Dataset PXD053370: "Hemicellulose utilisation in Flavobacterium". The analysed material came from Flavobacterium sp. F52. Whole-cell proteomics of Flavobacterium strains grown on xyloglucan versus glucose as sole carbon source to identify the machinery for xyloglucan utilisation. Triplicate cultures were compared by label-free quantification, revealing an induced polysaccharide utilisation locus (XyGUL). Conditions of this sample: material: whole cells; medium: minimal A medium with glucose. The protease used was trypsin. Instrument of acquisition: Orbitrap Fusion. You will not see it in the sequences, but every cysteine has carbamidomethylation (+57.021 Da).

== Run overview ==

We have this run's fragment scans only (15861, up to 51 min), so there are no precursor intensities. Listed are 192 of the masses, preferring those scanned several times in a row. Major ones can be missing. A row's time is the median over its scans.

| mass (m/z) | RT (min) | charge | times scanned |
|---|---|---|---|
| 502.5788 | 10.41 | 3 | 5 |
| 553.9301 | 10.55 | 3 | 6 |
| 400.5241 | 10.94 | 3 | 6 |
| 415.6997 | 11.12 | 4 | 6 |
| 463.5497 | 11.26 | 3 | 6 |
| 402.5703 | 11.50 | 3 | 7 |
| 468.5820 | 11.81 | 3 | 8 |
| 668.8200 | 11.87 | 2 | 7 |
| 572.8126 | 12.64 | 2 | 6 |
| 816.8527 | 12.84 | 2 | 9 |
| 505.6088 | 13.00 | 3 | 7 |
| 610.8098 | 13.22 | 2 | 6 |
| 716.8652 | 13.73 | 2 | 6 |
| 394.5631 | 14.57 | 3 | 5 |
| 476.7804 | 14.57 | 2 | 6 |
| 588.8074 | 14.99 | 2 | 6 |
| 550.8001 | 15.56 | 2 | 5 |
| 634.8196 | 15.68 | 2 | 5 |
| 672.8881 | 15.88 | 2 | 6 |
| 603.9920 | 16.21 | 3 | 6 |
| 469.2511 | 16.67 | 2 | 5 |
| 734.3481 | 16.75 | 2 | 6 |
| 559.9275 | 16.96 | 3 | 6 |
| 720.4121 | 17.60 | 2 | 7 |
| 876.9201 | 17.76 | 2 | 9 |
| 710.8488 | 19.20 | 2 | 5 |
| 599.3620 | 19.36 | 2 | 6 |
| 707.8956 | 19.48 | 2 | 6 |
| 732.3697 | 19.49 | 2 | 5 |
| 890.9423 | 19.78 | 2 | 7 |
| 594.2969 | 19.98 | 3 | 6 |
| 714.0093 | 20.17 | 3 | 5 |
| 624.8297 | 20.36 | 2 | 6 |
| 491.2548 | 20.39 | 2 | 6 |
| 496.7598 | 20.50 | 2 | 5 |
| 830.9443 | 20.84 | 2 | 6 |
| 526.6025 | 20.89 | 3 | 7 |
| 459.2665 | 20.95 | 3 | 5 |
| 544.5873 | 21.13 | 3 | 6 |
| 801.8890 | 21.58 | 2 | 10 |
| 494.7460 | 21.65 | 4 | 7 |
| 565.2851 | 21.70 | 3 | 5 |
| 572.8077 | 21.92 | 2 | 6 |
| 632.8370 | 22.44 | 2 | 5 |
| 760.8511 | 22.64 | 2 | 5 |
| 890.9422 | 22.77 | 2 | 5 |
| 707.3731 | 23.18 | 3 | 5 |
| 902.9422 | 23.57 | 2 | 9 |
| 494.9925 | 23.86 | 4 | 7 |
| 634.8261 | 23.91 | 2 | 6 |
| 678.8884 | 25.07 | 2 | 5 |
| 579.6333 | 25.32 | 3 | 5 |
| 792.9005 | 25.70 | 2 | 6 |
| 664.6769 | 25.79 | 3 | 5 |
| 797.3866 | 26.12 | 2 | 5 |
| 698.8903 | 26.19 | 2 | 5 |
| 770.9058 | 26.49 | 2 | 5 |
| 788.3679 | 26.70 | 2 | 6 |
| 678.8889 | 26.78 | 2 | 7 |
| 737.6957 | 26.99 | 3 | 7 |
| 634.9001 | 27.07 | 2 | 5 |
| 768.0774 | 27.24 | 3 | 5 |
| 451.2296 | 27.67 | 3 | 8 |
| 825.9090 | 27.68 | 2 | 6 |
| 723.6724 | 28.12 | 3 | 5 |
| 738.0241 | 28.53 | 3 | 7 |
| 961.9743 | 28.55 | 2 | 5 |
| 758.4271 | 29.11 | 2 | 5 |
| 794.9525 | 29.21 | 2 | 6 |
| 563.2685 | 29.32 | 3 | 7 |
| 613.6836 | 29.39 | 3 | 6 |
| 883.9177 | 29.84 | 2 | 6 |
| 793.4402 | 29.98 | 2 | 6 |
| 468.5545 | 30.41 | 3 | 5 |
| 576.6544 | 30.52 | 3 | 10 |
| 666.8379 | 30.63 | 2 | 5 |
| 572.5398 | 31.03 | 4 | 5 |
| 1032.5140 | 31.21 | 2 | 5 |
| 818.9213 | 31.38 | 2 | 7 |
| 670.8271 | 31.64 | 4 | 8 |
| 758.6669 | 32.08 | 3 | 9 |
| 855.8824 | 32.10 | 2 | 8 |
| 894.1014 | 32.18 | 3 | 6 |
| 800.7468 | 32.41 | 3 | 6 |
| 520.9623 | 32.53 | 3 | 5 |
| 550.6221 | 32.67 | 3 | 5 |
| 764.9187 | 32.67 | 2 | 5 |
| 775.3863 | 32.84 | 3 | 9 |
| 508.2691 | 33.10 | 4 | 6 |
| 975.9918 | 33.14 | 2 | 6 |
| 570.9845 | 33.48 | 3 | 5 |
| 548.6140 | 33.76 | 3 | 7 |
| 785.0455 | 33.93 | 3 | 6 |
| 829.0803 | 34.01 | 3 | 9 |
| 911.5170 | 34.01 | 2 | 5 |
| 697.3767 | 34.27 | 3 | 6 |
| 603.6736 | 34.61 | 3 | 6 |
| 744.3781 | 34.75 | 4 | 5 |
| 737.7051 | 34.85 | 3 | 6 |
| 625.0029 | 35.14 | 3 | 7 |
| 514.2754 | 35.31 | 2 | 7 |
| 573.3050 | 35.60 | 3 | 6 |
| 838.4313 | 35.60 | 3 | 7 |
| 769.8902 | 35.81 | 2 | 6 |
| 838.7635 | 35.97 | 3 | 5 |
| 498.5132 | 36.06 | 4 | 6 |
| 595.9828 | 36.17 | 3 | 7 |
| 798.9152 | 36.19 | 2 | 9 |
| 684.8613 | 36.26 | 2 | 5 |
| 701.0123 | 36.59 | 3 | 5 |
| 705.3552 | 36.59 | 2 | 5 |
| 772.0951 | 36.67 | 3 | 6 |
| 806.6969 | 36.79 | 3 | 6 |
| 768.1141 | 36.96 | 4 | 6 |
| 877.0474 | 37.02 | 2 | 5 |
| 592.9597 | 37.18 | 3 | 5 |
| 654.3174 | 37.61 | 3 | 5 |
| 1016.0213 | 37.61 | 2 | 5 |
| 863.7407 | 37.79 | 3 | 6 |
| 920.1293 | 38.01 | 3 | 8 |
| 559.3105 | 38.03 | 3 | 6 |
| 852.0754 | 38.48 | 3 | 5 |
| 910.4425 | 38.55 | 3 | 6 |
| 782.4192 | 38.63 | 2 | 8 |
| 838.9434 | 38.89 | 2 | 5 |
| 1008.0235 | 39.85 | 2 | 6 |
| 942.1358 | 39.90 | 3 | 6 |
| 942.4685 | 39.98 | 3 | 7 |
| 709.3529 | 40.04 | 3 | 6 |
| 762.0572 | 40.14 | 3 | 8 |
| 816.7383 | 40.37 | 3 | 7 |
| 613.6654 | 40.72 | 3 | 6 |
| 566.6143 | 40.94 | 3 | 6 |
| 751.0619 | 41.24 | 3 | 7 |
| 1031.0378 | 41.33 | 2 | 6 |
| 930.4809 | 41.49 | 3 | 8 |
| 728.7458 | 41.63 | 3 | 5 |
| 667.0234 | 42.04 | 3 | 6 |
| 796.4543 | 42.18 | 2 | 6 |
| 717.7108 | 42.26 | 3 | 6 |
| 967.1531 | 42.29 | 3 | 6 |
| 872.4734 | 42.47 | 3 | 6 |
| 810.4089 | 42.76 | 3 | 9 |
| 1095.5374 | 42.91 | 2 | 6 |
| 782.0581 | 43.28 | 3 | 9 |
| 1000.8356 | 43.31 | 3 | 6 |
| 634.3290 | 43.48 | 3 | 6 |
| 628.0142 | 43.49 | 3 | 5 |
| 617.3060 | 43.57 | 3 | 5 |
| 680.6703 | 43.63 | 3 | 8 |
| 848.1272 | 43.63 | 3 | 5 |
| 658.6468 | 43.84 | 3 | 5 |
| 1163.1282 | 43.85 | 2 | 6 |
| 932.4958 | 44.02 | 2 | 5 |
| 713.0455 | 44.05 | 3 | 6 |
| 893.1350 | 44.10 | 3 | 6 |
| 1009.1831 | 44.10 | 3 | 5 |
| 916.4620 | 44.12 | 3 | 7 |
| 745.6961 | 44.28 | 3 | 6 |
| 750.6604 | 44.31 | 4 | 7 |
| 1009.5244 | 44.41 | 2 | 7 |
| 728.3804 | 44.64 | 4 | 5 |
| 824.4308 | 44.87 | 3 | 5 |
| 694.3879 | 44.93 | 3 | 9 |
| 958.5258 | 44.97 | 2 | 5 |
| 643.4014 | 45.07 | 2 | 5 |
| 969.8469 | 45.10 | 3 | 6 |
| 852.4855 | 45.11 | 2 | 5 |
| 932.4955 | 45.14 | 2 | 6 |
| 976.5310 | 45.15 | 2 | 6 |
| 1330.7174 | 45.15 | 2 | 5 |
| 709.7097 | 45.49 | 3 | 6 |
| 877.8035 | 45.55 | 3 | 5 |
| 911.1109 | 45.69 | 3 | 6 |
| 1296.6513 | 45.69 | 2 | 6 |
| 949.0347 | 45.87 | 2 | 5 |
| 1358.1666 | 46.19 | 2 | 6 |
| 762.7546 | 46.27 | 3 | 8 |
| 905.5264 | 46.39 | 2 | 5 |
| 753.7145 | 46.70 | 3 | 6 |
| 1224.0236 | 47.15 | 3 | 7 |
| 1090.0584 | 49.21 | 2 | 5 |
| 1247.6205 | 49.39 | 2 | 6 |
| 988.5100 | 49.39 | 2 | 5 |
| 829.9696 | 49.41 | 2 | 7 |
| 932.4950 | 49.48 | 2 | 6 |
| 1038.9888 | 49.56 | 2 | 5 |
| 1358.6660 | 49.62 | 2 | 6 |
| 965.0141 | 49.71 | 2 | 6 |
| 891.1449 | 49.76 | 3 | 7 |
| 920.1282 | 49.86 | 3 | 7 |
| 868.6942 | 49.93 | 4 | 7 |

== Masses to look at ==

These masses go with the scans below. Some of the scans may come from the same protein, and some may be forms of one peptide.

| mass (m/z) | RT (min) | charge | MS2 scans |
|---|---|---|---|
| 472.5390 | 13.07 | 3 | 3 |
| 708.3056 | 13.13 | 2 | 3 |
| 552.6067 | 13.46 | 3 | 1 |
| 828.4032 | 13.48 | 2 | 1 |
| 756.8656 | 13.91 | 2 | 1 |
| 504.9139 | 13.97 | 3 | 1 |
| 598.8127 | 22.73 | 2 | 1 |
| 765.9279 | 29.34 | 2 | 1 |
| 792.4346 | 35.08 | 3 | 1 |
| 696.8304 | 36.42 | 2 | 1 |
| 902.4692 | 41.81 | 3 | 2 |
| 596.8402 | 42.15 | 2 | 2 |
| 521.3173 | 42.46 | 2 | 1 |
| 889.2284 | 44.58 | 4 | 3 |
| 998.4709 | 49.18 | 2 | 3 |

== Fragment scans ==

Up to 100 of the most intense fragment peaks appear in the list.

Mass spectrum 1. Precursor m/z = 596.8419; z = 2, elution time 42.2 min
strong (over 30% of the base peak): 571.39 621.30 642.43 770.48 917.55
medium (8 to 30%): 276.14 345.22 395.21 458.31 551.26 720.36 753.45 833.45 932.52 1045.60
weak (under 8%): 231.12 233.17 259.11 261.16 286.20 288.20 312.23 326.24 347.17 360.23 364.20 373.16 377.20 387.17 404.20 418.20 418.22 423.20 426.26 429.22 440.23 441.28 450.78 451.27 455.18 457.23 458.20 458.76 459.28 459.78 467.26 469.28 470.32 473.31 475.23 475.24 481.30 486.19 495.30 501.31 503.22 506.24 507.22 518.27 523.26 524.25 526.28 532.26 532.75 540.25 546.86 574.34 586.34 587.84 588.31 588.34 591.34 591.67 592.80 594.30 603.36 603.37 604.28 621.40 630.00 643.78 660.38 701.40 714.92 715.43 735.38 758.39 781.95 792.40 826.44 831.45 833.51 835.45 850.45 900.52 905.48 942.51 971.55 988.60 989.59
Assignments: 642.43 = y6 | 770.48 = y7 | 571.39 = y5 | 917.55 = y8 | 458.31 = y4 | 345.22 = y3 | 276.14 = b3 | 395.21 = a4 | 753.45 = y7-NH3 | 1045.60 = y10 | 551.26 = b5 | 423.20 = b4 | 988.60 = y9 | 347.17 = int(AFQ) | 604.28 = b6-H2O | 288.20 = y2 | 735.38 = b7 | 441.28 = y4-NH3 | 450.78 = y8-NH3 2+ | 459.28 = y8 2+ | 523.26 = a5 | 587.84 = precursor-H2O 2+ | 286.20 = y5 2+ | 831.45 = b8-NH3 | 971.55 = y9-NH3 | 900.52 = y8-NH3 | 905.48 = b9
Hits:
* FGAFQALIGIR - confident, 99%
Another precursor seems to contribute: FIVLVPFSDR/2 at m/z 596.84, with 261.16 = b2 | 360.23 = b3 | 473.31 = b4 | 524.25 = y4 | 621.30 = y5 | 720.36 = y6 | 833.45 = y7

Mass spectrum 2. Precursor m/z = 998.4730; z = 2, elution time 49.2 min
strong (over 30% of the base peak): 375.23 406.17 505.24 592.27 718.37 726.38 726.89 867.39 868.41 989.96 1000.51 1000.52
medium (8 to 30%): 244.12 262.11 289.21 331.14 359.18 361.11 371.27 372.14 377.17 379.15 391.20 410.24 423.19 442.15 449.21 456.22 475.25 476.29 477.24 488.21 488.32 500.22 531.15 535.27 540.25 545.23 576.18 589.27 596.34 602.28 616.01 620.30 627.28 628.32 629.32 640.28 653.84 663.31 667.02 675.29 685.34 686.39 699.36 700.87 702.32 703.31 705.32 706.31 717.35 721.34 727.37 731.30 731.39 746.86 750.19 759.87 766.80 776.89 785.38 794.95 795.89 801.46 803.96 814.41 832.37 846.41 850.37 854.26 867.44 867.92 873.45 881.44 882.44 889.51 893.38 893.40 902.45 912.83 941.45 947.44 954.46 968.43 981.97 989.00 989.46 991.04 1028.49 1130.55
Assignments: 505.24 = b5 | 989.96 = precursor-NH3 2+ | 375.23 = y3 | 406.17 = b4 | 592.27 = b6 | 718.37 = y6 | 867.39 = b8 | 477.24 = a5 | 867.92 = y15 2+ | 989.46 = precursor-H2O 2+ | 703.31 = b7-NH3 | 702.32 = b7-H2O | 331.14 = b3-H2O | 488.21 = b5-NH3 | 262.11 = b2 | 488.32 = y4 | 795.89 = y13 2+ | 882.44 = y7 isotope | 941.45 = y16 2+ | 881.44 = y7 | 968.43 = b9 | 1028.49 = y8 | 850.37 = b8-NH3
Hits:
* NFSGVSQFTFYDDISIR - confident, 99%

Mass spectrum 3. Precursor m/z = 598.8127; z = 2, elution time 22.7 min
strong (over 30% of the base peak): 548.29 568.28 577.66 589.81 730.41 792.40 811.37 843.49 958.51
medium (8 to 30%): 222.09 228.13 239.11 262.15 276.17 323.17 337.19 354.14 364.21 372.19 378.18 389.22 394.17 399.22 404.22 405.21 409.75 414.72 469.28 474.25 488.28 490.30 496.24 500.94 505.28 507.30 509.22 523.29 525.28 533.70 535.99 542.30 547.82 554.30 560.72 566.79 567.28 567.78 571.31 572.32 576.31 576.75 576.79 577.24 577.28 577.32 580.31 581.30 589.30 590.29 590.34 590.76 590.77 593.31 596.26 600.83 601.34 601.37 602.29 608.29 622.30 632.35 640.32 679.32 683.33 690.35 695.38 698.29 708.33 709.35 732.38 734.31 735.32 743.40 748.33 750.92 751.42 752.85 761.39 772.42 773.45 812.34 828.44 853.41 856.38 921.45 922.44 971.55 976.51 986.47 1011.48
Assignments: 958.51 = y8 | 548.29 = y9 2+ | 843.49 = y7 | 730.41 = y6 | 589.81 = precursor-H2O 2+ | 239.11 = b2 | 590.29 = precursor-NH3 2+ | 354.14 = b3 | 601.37 = y5 | 488.28 = y4 | 709.35 = b6 | 596.26 = b5 | 389.22 = y3 | 372.19 = y3-NH3
Hits:
* THDIEIVVDR - confident, 99%

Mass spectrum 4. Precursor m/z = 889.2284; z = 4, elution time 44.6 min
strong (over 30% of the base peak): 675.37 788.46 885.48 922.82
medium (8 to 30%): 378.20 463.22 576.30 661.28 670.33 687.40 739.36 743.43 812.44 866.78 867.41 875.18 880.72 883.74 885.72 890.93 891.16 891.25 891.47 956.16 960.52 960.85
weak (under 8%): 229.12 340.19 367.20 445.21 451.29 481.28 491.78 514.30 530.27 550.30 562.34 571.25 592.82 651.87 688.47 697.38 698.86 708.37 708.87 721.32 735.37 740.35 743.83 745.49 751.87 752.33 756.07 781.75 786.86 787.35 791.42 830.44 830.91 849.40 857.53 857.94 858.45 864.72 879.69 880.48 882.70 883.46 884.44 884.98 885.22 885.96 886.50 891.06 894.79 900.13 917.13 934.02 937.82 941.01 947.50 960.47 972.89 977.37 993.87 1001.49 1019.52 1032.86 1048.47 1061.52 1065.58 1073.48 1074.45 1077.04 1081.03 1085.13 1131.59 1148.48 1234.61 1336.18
Assignments: 922.82 = y25 3+ | 675.37 = b6 | 788.46 = b7 | 960.85 = y26 3+ isotope | 576.30 = b5 | 463.22 = b4 | 743.43 = y6 | 687.40 = int(PYTIVI) | 960.52 = y26 3+ | 378.20 = int(YTI) | 812.44 = y14 2+ | 884.98 = precursor-NH3 4+ | 1131.59 = y20 2+ | 937.82 = b26 3+ | 900.13 = b25 3+ | 445.21 = b4-H2O | 885.22 = precursor-NH3 4+ isotope
Hits:
* TPYTIVIPPPNVTGVLHMGHMLNNTIQDVLIR - probable, 90%

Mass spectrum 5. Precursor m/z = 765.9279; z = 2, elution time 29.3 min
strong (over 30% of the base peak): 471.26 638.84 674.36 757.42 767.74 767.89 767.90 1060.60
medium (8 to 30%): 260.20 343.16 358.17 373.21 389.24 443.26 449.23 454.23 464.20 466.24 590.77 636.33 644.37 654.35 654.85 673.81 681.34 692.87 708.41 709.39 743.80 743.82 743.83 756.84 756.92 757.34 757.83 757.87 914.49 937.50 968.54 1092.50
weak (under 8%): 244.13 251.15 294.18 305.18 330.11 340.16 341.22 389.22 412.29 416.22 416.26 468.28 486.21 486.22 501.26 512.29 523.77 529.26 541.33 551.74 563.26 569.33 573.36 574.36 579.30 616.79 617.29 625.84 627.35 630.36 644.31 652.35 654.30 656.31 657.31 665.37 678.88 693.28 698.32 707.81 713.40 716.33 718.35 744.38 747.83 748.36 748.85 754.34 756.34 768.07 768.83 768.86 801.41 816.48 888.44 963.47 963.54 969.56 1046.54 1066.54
Assignments: 1060.60 = y9 | 471.26 = b4 | 757.42 = precursor-NH3 2+ | 644.37 = y11 2+ | 756.92 = precursor-H2O 2+ | 454.23 = b4-NH3 | 708.41 = y12 2+ | 636.33 = b11 2+ | 443.26 = a4 | 358.17 = b3 | 692.87 = b12 2+ | 389.24 = y3 | 260.20 = y2 | 816.48 = y7 | 573.36 = y5 | 963.54 = y8 | 340.16 = b3-H2O | 244.13 = b2
Hits:
* DKNIPFKDAIELK - confident, 99%

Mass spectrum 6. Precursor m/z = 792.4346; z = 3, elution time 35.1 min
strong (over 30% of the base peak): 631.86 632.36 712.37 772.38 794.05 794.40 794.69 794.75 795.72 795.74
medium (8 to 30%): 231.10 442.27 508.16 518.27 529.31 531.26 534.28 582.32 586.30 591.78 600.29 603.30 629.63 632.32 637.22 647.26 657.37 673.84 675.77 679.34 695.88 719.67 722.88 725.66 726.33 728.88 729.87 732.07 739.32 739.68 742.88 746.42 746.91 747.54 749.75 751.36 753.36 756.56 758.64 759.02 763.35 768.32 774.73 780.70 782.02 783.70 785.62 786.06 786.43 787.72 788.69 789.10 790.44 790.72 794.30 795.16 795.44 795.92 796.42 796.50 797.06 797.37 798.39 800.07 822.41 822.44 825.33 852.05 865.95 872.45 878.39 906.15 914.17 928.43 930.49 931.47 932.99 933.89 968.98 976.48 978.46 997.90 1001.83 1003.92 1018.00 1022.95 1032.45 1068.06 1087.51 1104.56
Assignments: 772.38 = y7 | 632.36 = b11 2+ isotope | 631.86 = b11 2+ | 786.43 = precursor-H2O 3+ | 518.27 = b9 2+ | 657.37 = y6 | 442.27 = y4 | 582.32 = b10 2+ | 529.31 = y5
Hits:
* KIEGLEHIDKVIDIDQSPIGR - probable, 90%

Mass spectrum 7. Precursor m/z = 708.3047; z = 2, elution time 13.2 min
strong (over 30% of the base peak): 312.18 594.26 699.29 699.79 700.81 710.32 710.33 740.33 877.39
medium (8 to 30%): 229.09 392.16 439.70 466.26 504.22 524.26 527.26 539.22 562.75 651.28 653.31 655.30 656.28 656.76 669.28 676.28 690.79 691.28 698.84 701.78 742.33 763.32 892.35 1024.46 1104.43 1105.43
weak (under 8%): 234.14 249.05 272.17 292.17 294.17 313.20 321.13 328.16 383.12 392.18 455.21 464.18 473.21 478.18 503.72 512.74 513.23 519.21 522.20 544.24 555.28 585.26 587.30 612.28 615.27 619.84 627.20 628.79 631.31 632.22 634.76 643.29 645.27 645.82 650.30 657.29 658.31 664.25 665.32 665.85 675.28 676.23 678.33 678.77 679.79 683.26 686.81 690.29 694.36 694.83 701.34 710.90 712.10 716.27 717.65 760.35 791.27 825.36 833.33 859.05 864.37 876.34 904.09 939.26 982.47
Assignments: 699.79 = precursor-NH3 2+ | 312.18 = y2 | 740.33 = y6 | 594.26 = y9 2+ | 877.39 = y7 | 699.29 = precursor-H2O 2+ | 676.28 = b5 | 524.26 = y4 | 1105.43 = b9 isotope | 1104.43 = b9 | 392.16 = b3 | 229.09 = b2 | 892.35 = b7 | 763.32 = b6 | 1024.46 = y8 | 504.22 = y8-NH3 2+ | 651.28 = y10 2+ | 653.31 = y5 | 539.22 = b4 | 294.17 = y2-H2O | 522.20 = b4-NH3 | 503.72 = y8-H2O 2+ | 512.74 = y8 2+ | 585.26 = y9-H2O 2+
Hits:
* NNYFHSEPDHR - confident, 99%

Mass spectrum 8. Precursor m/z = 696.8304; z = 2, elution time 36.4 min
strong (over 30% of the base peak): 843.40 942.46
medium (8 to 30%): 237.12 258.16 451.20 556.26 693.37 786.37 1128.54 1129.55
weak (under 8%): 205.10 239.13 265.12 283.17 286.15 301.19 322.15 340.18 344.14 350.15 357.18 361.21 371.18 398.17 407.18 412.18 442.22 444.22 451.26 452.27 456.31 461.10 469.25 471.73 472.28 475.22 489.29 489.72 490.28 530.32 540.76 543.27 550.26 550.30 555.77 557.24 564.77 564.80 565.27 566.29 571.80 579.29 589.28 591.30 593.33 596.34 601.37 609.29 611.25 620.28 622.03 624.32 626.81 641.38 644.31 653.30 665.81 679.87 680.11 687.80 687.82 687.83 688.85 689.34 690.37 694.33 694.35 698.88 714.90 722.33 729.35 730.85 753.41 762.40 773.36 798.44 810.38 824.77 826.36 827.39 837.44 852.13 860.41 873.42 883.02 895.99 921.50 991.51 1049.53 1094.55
Assignments: 843.40 = y7 | 942.46 = y8 | 451.20 = b3 | 786.37 = y6 | 1129.55 = y9 isotope | 1128.54 = y9 | 237.12 = a2 | 556.26 = y9-NH3 2+ | 258.16 = int(WV-CO) | 566.29 = y4 | 565.27 = y9 2+ isotope | 564.77 = y9 2+ | 451.26 = y3 | 265.12 = b2 | 729.35 = y5 | 550.26 = b4 | 589.28 = b5-H2O | 286.15 = int(WV) | 687.83 = precursor-H2O 2+ | 555.77 = y9-H2O 2+ | 471.73 = y8 2+
Hits:
* TYWVGGYDYIR - confident, 99%

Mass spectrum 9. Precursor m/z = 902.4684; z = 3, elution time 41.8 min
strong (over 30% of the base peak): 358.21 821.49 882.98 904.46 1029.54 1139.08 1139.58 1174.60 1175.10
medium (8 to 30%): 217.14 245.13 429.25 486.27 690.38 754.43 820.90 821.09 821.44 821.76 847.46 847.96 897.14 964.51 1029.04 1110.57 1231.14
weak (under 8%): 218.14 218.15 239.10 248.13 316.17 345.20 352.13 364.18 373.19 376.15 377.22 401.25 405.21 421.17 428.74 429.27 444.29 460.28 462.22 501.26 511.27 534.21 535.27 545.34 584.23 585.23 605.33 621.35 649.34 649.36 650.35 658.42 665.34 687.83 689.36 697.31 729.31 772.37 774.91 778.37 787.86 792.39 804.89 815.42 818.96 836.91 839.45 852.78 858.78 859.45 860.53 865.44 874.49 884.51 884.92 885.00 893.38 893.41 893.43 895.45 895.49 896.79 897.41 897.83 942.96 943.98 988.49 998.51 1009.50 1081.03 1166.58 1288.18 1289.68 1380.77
Assignments: 1175.10 = y21 2+ isotope | 1139.58 = y20 2+ isotope | 1174.60 = y21 2+ | 1139.08 = y20 2+ | 821.49 = y7 | 358.21 = b3 | 1029.54 = y18 2+ isotope | 882.98 = y16 2+ | 964.51 = y17 2+ | 1231.14 = y22 2+ | 847.96 = y15 2+ isotope | 217.14 = a2 | 1110.57 = y19 2+ | 690.38 = y12 2+ | 1029.04 = y18 2+ | 245.13 = b2 | 429.25 = b4 | 486.27 = b5 | 847.46 = y15 2+ | 821.09 = y22 3+ | 754.43 = y13 2+ | 545.34 = y5 | 942.96 = b17 2+ | 658.42 = y6 | 421.17 = int(AGYE) | 778.37 = b7 | 818.96 = y14 2+ | 444.29 = y4 | 649.34 = b6 | 893.43 = b16 2+ | 896.79 = precursor-NH3 3+ | 884.92 = b16-NH3 2+ | 1081.03 = b19 2+
Hits:
* MIIAGYEYAGEKPFTNVYLTGLVR - probable, 90%
* MIIAGYEYADAKPFTNVYLTGLVR - unlikely, 5%
Different peptides fit this precursor.

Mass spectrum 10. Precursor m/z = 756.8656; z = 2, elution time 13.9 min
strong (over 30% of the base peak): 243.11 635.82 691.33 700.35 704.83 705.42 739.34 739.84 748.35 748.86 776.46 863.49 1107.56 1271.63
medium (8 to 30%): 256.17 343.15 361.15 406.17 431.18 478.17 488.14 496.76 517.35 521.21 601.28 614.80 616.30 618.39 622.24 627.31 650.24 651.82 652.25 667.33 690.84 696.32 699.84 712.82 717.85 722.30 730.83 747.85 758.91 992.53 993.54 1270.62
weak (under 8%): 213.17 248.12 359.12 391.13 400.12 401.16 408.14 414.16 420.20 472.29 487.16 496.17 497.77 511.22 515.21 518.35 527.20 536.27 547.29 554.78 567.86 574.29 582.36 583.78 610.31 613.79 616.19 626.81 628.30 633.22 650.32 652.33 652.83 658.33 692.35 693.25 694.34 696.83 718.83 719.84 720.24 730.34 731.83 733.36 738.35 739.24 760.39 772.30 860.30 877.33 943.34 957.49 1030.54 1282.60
Assignments: 748.86 = precursor-NH3 2+ isotope | 748.35 = precursor-NH3 2+ | 863.49 = y8 | 635.82 = y11 2+ | 1107.56 = y10 | 691.33 = y12-NH3 2+ | 705.42 = y6 | 243.11 = b2 | 700.35 = y12 2+ isotope | 776.46 = y7 | 993.54 = y9 isotope | 699.84 = y12 2+ | 992.53 = y9 | 1270.62 = y11 | 650.24 = b5 | 406.17 = b3 | 747.85 = precursor-H2O 2+ | 690.84 = y12-H2O 2+ | 627.31 = y11-NH3 2+ | 633.22 = b5-NH3 | 720.24 = b6-NH3 | 408.14 = int(YDE) | 626.81 = y11-H2O 2+
Hits:
* NQYDESATTSIKR - confident, 99%

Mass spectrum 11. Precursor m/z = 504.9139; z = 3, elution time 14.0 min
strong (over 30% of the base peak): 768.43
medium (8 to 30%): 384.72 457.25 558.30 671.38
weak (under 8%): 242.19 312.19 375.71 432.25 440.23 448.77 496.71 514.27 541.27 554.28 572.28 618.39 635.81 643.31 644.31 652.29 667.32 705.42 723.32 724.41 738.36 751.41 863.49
Same neutral mass as scan 10, in a different charge state and at about the same time. Recurring here: scan 10's y6, y8 and y11 2+.
Assignments: 705.42 = y6 | 863.49 = y8 | 554.28 = y10 2+ | 432.25 = y8 2+ | 635.81 = y11 2+
Hits:
* NQYDESATTSIKR - probable, 90%
Another precursor seems to contribute: LKPITPGQR/2 at m/z 505.31, with 242.19 = b2 | 457.25 = y4 | 558.30 = y5 | 671.38 = y6 | 768.43 = y7

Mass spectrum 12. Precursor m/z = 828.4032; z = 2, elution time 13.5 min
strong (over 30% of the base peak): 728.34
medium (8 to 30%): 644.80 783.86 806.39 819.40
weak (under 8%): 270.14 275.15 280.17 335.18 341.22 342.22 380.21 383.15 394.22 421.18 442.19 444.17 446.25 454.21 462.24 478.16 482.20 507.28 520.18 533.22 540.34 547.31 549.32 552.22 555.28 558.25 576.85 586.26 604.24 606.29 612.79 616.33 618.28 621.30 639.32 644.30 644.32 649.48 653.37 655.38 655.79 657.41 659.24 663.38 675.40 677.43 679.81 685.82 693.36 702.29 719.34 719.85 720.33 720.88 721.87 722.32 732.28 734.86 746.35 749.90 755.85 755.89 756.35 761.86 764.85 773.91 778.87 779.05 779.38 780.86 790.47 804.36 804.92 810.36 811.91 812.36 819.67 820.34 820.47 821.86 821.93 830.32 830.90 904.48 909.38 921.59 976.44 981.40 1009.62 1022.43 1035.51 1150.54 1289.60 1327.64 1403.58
Assignments: 728.34 = y13 2+ | 819.40 = precursor-H2O 2+ | 644.80 = y11 2+ isotope | 675.40 = y6 | 779.38 = y14 2+ isotope | 644.30 = y11 2+ | 1150.54 = y10 | 719.34 = y13-H2O 2+ | 778.87 = y14 2+ | 280.17 = b3-H2O | 621.30 = b6 | 679.81 = y12 2+ | 981.40 = b9 | 547.31 = y5 | 1035.51 = y9 | 552.22 = int(PAHDM) | 421.18 = int(PAHD) | 746.35 = b14-H2O 2+ | 482.20 = b9-H2O 2+ | 904.48 = y8
Hits:
* VTPAHDMNDKTLGEK - confident, 99%

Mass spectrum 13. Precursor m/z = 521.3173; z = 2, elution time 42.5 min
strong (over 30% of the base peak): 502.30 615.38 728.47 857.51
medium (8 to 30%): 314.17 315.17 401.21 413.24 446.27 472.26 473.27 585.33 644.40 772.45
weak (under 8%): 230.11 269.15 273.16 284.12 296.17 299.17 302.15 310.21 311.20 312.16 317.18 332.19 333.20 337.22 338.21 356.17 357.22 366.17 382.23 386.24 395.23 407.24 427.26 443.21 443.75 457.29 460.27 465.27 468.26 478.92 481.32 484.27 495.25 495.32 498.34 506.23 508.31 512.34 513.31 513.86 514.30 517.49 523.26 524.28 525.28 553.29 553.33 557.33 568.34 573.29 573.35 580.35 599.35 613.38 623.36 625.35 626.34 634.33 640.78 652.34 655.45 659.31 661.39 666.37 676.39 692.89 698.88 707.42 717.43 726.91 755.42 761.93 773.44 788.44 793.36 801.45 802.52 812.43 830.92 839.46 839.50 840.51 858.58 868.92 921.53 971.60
Assignments: 615.38 = y5 | 502.30 = y4 | 857.51 = y7 | 728.47 = y6 | 314.17 = b3 | 427.26 = b4 | 839.50 = y7-H2O | 296.17 = b3-H2O
Hits:
* IAELLLQNK - confident, 98%

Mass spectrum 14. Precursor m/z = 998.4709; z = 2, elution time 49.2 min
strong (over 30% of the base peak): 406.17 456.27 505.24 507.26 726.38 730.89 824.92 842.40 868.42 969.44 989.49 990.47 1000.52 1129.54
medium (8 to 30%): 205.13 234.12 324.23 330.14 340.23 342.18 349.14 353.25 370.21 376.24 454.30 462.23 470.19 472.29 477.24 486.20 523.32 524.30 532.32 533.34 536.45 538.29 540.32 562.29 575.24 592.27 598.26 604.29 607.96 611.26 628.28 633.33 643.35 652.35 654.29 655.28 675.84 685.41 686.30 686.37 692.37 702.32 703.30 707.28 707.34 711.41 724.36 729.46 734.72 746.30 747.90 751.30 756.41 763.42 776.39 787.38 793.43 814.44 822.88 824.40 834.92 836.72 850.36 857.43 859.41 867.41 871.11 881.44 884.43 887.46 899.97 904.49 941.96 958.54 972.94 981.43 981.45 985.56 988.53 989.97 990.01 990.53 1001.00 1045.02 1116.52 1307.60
Same precursor as scan 2 and at about the same time. Shared peaks include that scan's b4, b5, b6, b8 and y7.
Assignments: 505.24 = b5 | 989.49 = precursor-H2O 2+ | 1129.54 = y9 | 406.17 = b4 | 850.36 = b8-NH3 | 881.44 = y7 | 824.40 = y14 2+ | 234.12 = a2 | 989.97 = precursor-NH3 2+ | 867.41 = b8 | 702.32 = b7-H2O | 787.38 = y13-NH3 2+ | 592.27 = b6 | 859.41 = y15-NH3 2+ | 575.24 = b6-NH3 | 703.30 = b7-NH3
Hits:
* NFSGVSQFTFYDDISIR - probable, 90%

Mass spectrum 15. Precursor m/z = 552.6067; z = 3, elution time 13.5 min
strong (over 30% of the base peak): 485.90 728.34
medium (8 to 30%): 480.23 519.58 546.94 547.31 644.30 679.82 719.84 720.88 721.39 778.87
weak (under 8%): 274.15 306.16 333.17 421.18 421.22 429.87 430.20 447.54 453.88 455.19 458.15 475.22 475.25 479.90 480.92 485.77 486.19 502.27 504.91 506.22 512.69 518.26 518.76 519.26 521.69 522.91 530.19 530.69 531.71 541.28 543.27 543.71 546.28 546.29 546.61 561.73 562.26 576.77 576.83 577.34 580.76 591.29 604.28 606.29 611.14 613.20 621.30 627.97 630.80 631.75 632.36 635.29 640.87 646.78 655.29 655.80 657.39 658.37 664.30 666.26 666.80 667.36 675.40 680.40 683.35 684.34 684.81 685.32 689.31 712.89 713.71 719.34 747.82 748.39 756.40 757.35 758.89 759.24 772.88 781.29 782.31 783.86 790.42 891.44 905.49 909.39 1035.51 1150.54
The same neutral mass as scan 12, at another charge and at about the same time. The peaks in common include scan 12's y5, y6, y9, y10, y11 2+, y12 2+, y13 2+ and y14 2+.
Assignments: 728.34 = y13 2+ | 485.90 = y13 3+ | 644.30 = y11 2+ | 679.82 = y12 2+ | 778.87 = y14 2+ | 519.58 = y14 3+ | 719.84 = y13-NH3 2+ | 546.94 = precursor-NH3 3+ | 547.31 = y5 | 719.34 = y13-H2O 2+ | 333.17 = y3 | 675.40 = y6 | 421.18 = int(PAHD) | 306.16 = int(PAH) | 621.30 = b6 | 666.26 = int(PAHDMN) | 1150.54 = y10 | 790.42 = y7 | 519.26 = y9 2+ 2nd isotope | 1035.51 = y9 | 518.76 = y9 2+ isotope | 518.26 = y9 2+ | 658.37 = y6-NH3 | 274.15 = y5 2+ | 635.29 = y11-H2O 2+ | 657.39 = y6-H2O
Hits:
* VTPAHDMNDKTLGEK - confident, 99%

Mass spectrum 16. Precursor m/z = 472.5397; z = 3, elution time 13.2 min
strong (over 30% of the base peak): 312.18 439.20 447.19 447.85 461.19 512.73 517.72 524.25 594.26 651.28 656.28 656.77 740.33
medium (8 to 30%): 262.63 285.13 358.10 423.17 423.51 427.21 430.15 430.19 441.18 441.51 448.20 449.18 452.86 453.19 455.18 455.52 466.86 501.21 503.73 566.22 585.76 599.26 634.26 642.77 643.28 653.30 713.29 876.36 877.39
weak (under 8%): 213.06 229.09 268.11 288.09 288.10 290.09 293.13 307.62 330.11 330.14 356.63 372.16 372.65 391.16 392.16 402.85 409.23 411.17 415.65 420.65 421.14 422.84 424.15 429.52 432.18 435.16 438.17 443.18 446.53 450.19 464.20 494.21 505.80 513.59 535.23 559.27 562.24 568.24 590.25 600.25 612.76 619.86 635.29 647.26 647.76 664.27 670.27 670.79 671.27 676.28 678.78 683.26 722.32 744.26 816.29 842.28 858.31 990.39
Same neutral mass as scan 7, in a different charge state and at about the same time. Shared peaks include that scan's y2, y4, y5, y6, y7, y8 2+, y9 2+ and y10 2+.
Assignments: 312.18 = y2 | 524.25 = y4 | 594.26 = y9 2+ | 439.20 = y7 2+ | 740.33 = y6 | 512.73 = y8 2+ | 651.28 = y10 2+ | 642.77 = y10-NH3 2+ | 466.86 = precursor-NH3 3+ | 262.63 = y4 2+ | 877.39 = y7 | 448.20 = int(YFH) | 427.21 = y3 | 653.30 = y5 | 585.76 = y9-NH3 2+ | 503.73 = y8-H2O 2+ | 430.19 = y7-H2O 2+ | 285.13 = int(FH) | 501.21 = int(FHSE) | 229.09 = b2 | 438.17 = b7-NH3 2+ | 722.32 = y6-H2O | 635.29 = y5-H2O | 562.24 = int(NYFH) | 535.23 = int(YFHS) | 676.28 = b5 | 330.14 = b5-NH3 2+ | 372.16 = int(FHS) | 392.16 = b3
Hits:
* NNYFHSEPDHR - confident, 99%

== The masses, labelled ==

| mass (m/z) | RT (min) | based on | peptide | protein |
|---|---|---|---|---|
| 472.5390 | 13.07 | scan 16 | NNYFHSEPDHR | valS |
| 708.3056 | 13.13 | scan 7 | NNYFHSEPDHR | valS |
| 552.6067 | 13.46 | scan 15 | VTPAHDMNDKTLGEK | valS |
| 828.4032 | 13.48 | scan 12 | VTPAHDMNDKTLGEK | valS |
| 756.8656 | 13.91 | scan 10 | NQYDESATTSIKR | UvrABC system protein A (A0A444VX34) |
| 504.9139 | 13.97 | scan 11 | NQYDESATTSIKR | UvrABC system protein A (A0A444VX34) |
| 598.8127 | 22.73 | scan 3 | THDIEIVVDR | UvrABC system protein A (A0A444VX34) |
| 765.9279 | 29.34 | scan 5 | DKNIPFKDAIELK | valS |
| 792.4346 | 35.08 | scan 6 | KIEGLEHIDKVIDIDQSPIGR | UvrABC system protein A (A0A444VX34) |
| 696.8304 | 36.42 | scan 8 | TYWVGGYDYIR | TonB-dependent siderophore receptor (A0A444VT10) |
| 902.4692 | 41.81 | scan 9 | MIIAGYEYAGEKPFTNVYLTGLVR | valS |
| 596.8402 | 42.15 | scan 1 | FGAFQALIGIR | TonB-dependent siderophore receptor (A0A444VT10) |
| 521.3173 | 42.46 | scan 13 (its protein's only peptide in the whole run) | IAELLLQNK | Ankyrin repeat (A0ABY0LC89) (rests on one peptide) |
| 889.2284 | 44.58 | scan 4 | TPYTIVIPPPNVTGVLHMGHMLNNTIQDVLIR | valS |
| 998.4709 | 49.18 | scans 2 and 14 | NFSGVSQFTFYDDISIR | TonB-dependent siderophore receptor (A0A444VT10) |

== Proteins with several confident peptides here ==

- Scans 1, 2, 8 and 14: 3 peptides of TonB-dependent siderophore receptor (NU08_4178, A0A444VT10, Flavobacterium anhuiense). These scans cover residues 162-178, 541-551 and 788-798 of its 815 residues.
- Scans 3, 6, 10 and 11: 3 peptides of UvrABC system protein A (NU08_2760, A0A444VX34, Flavobacterium anhuiense). These scans cover residues 201-210, 386-398 and 677-697 of its 943 residues.
- Scans 4, 5, 7, 9, 12, 15 and 16: 5 peptides of Valine--tRNA ligase (valS, A0ABY0LK56, Flavobacterium anhuiense). These scans cover residues 23-65, 272-286, 506-529 and 747-759 of its 877 residues.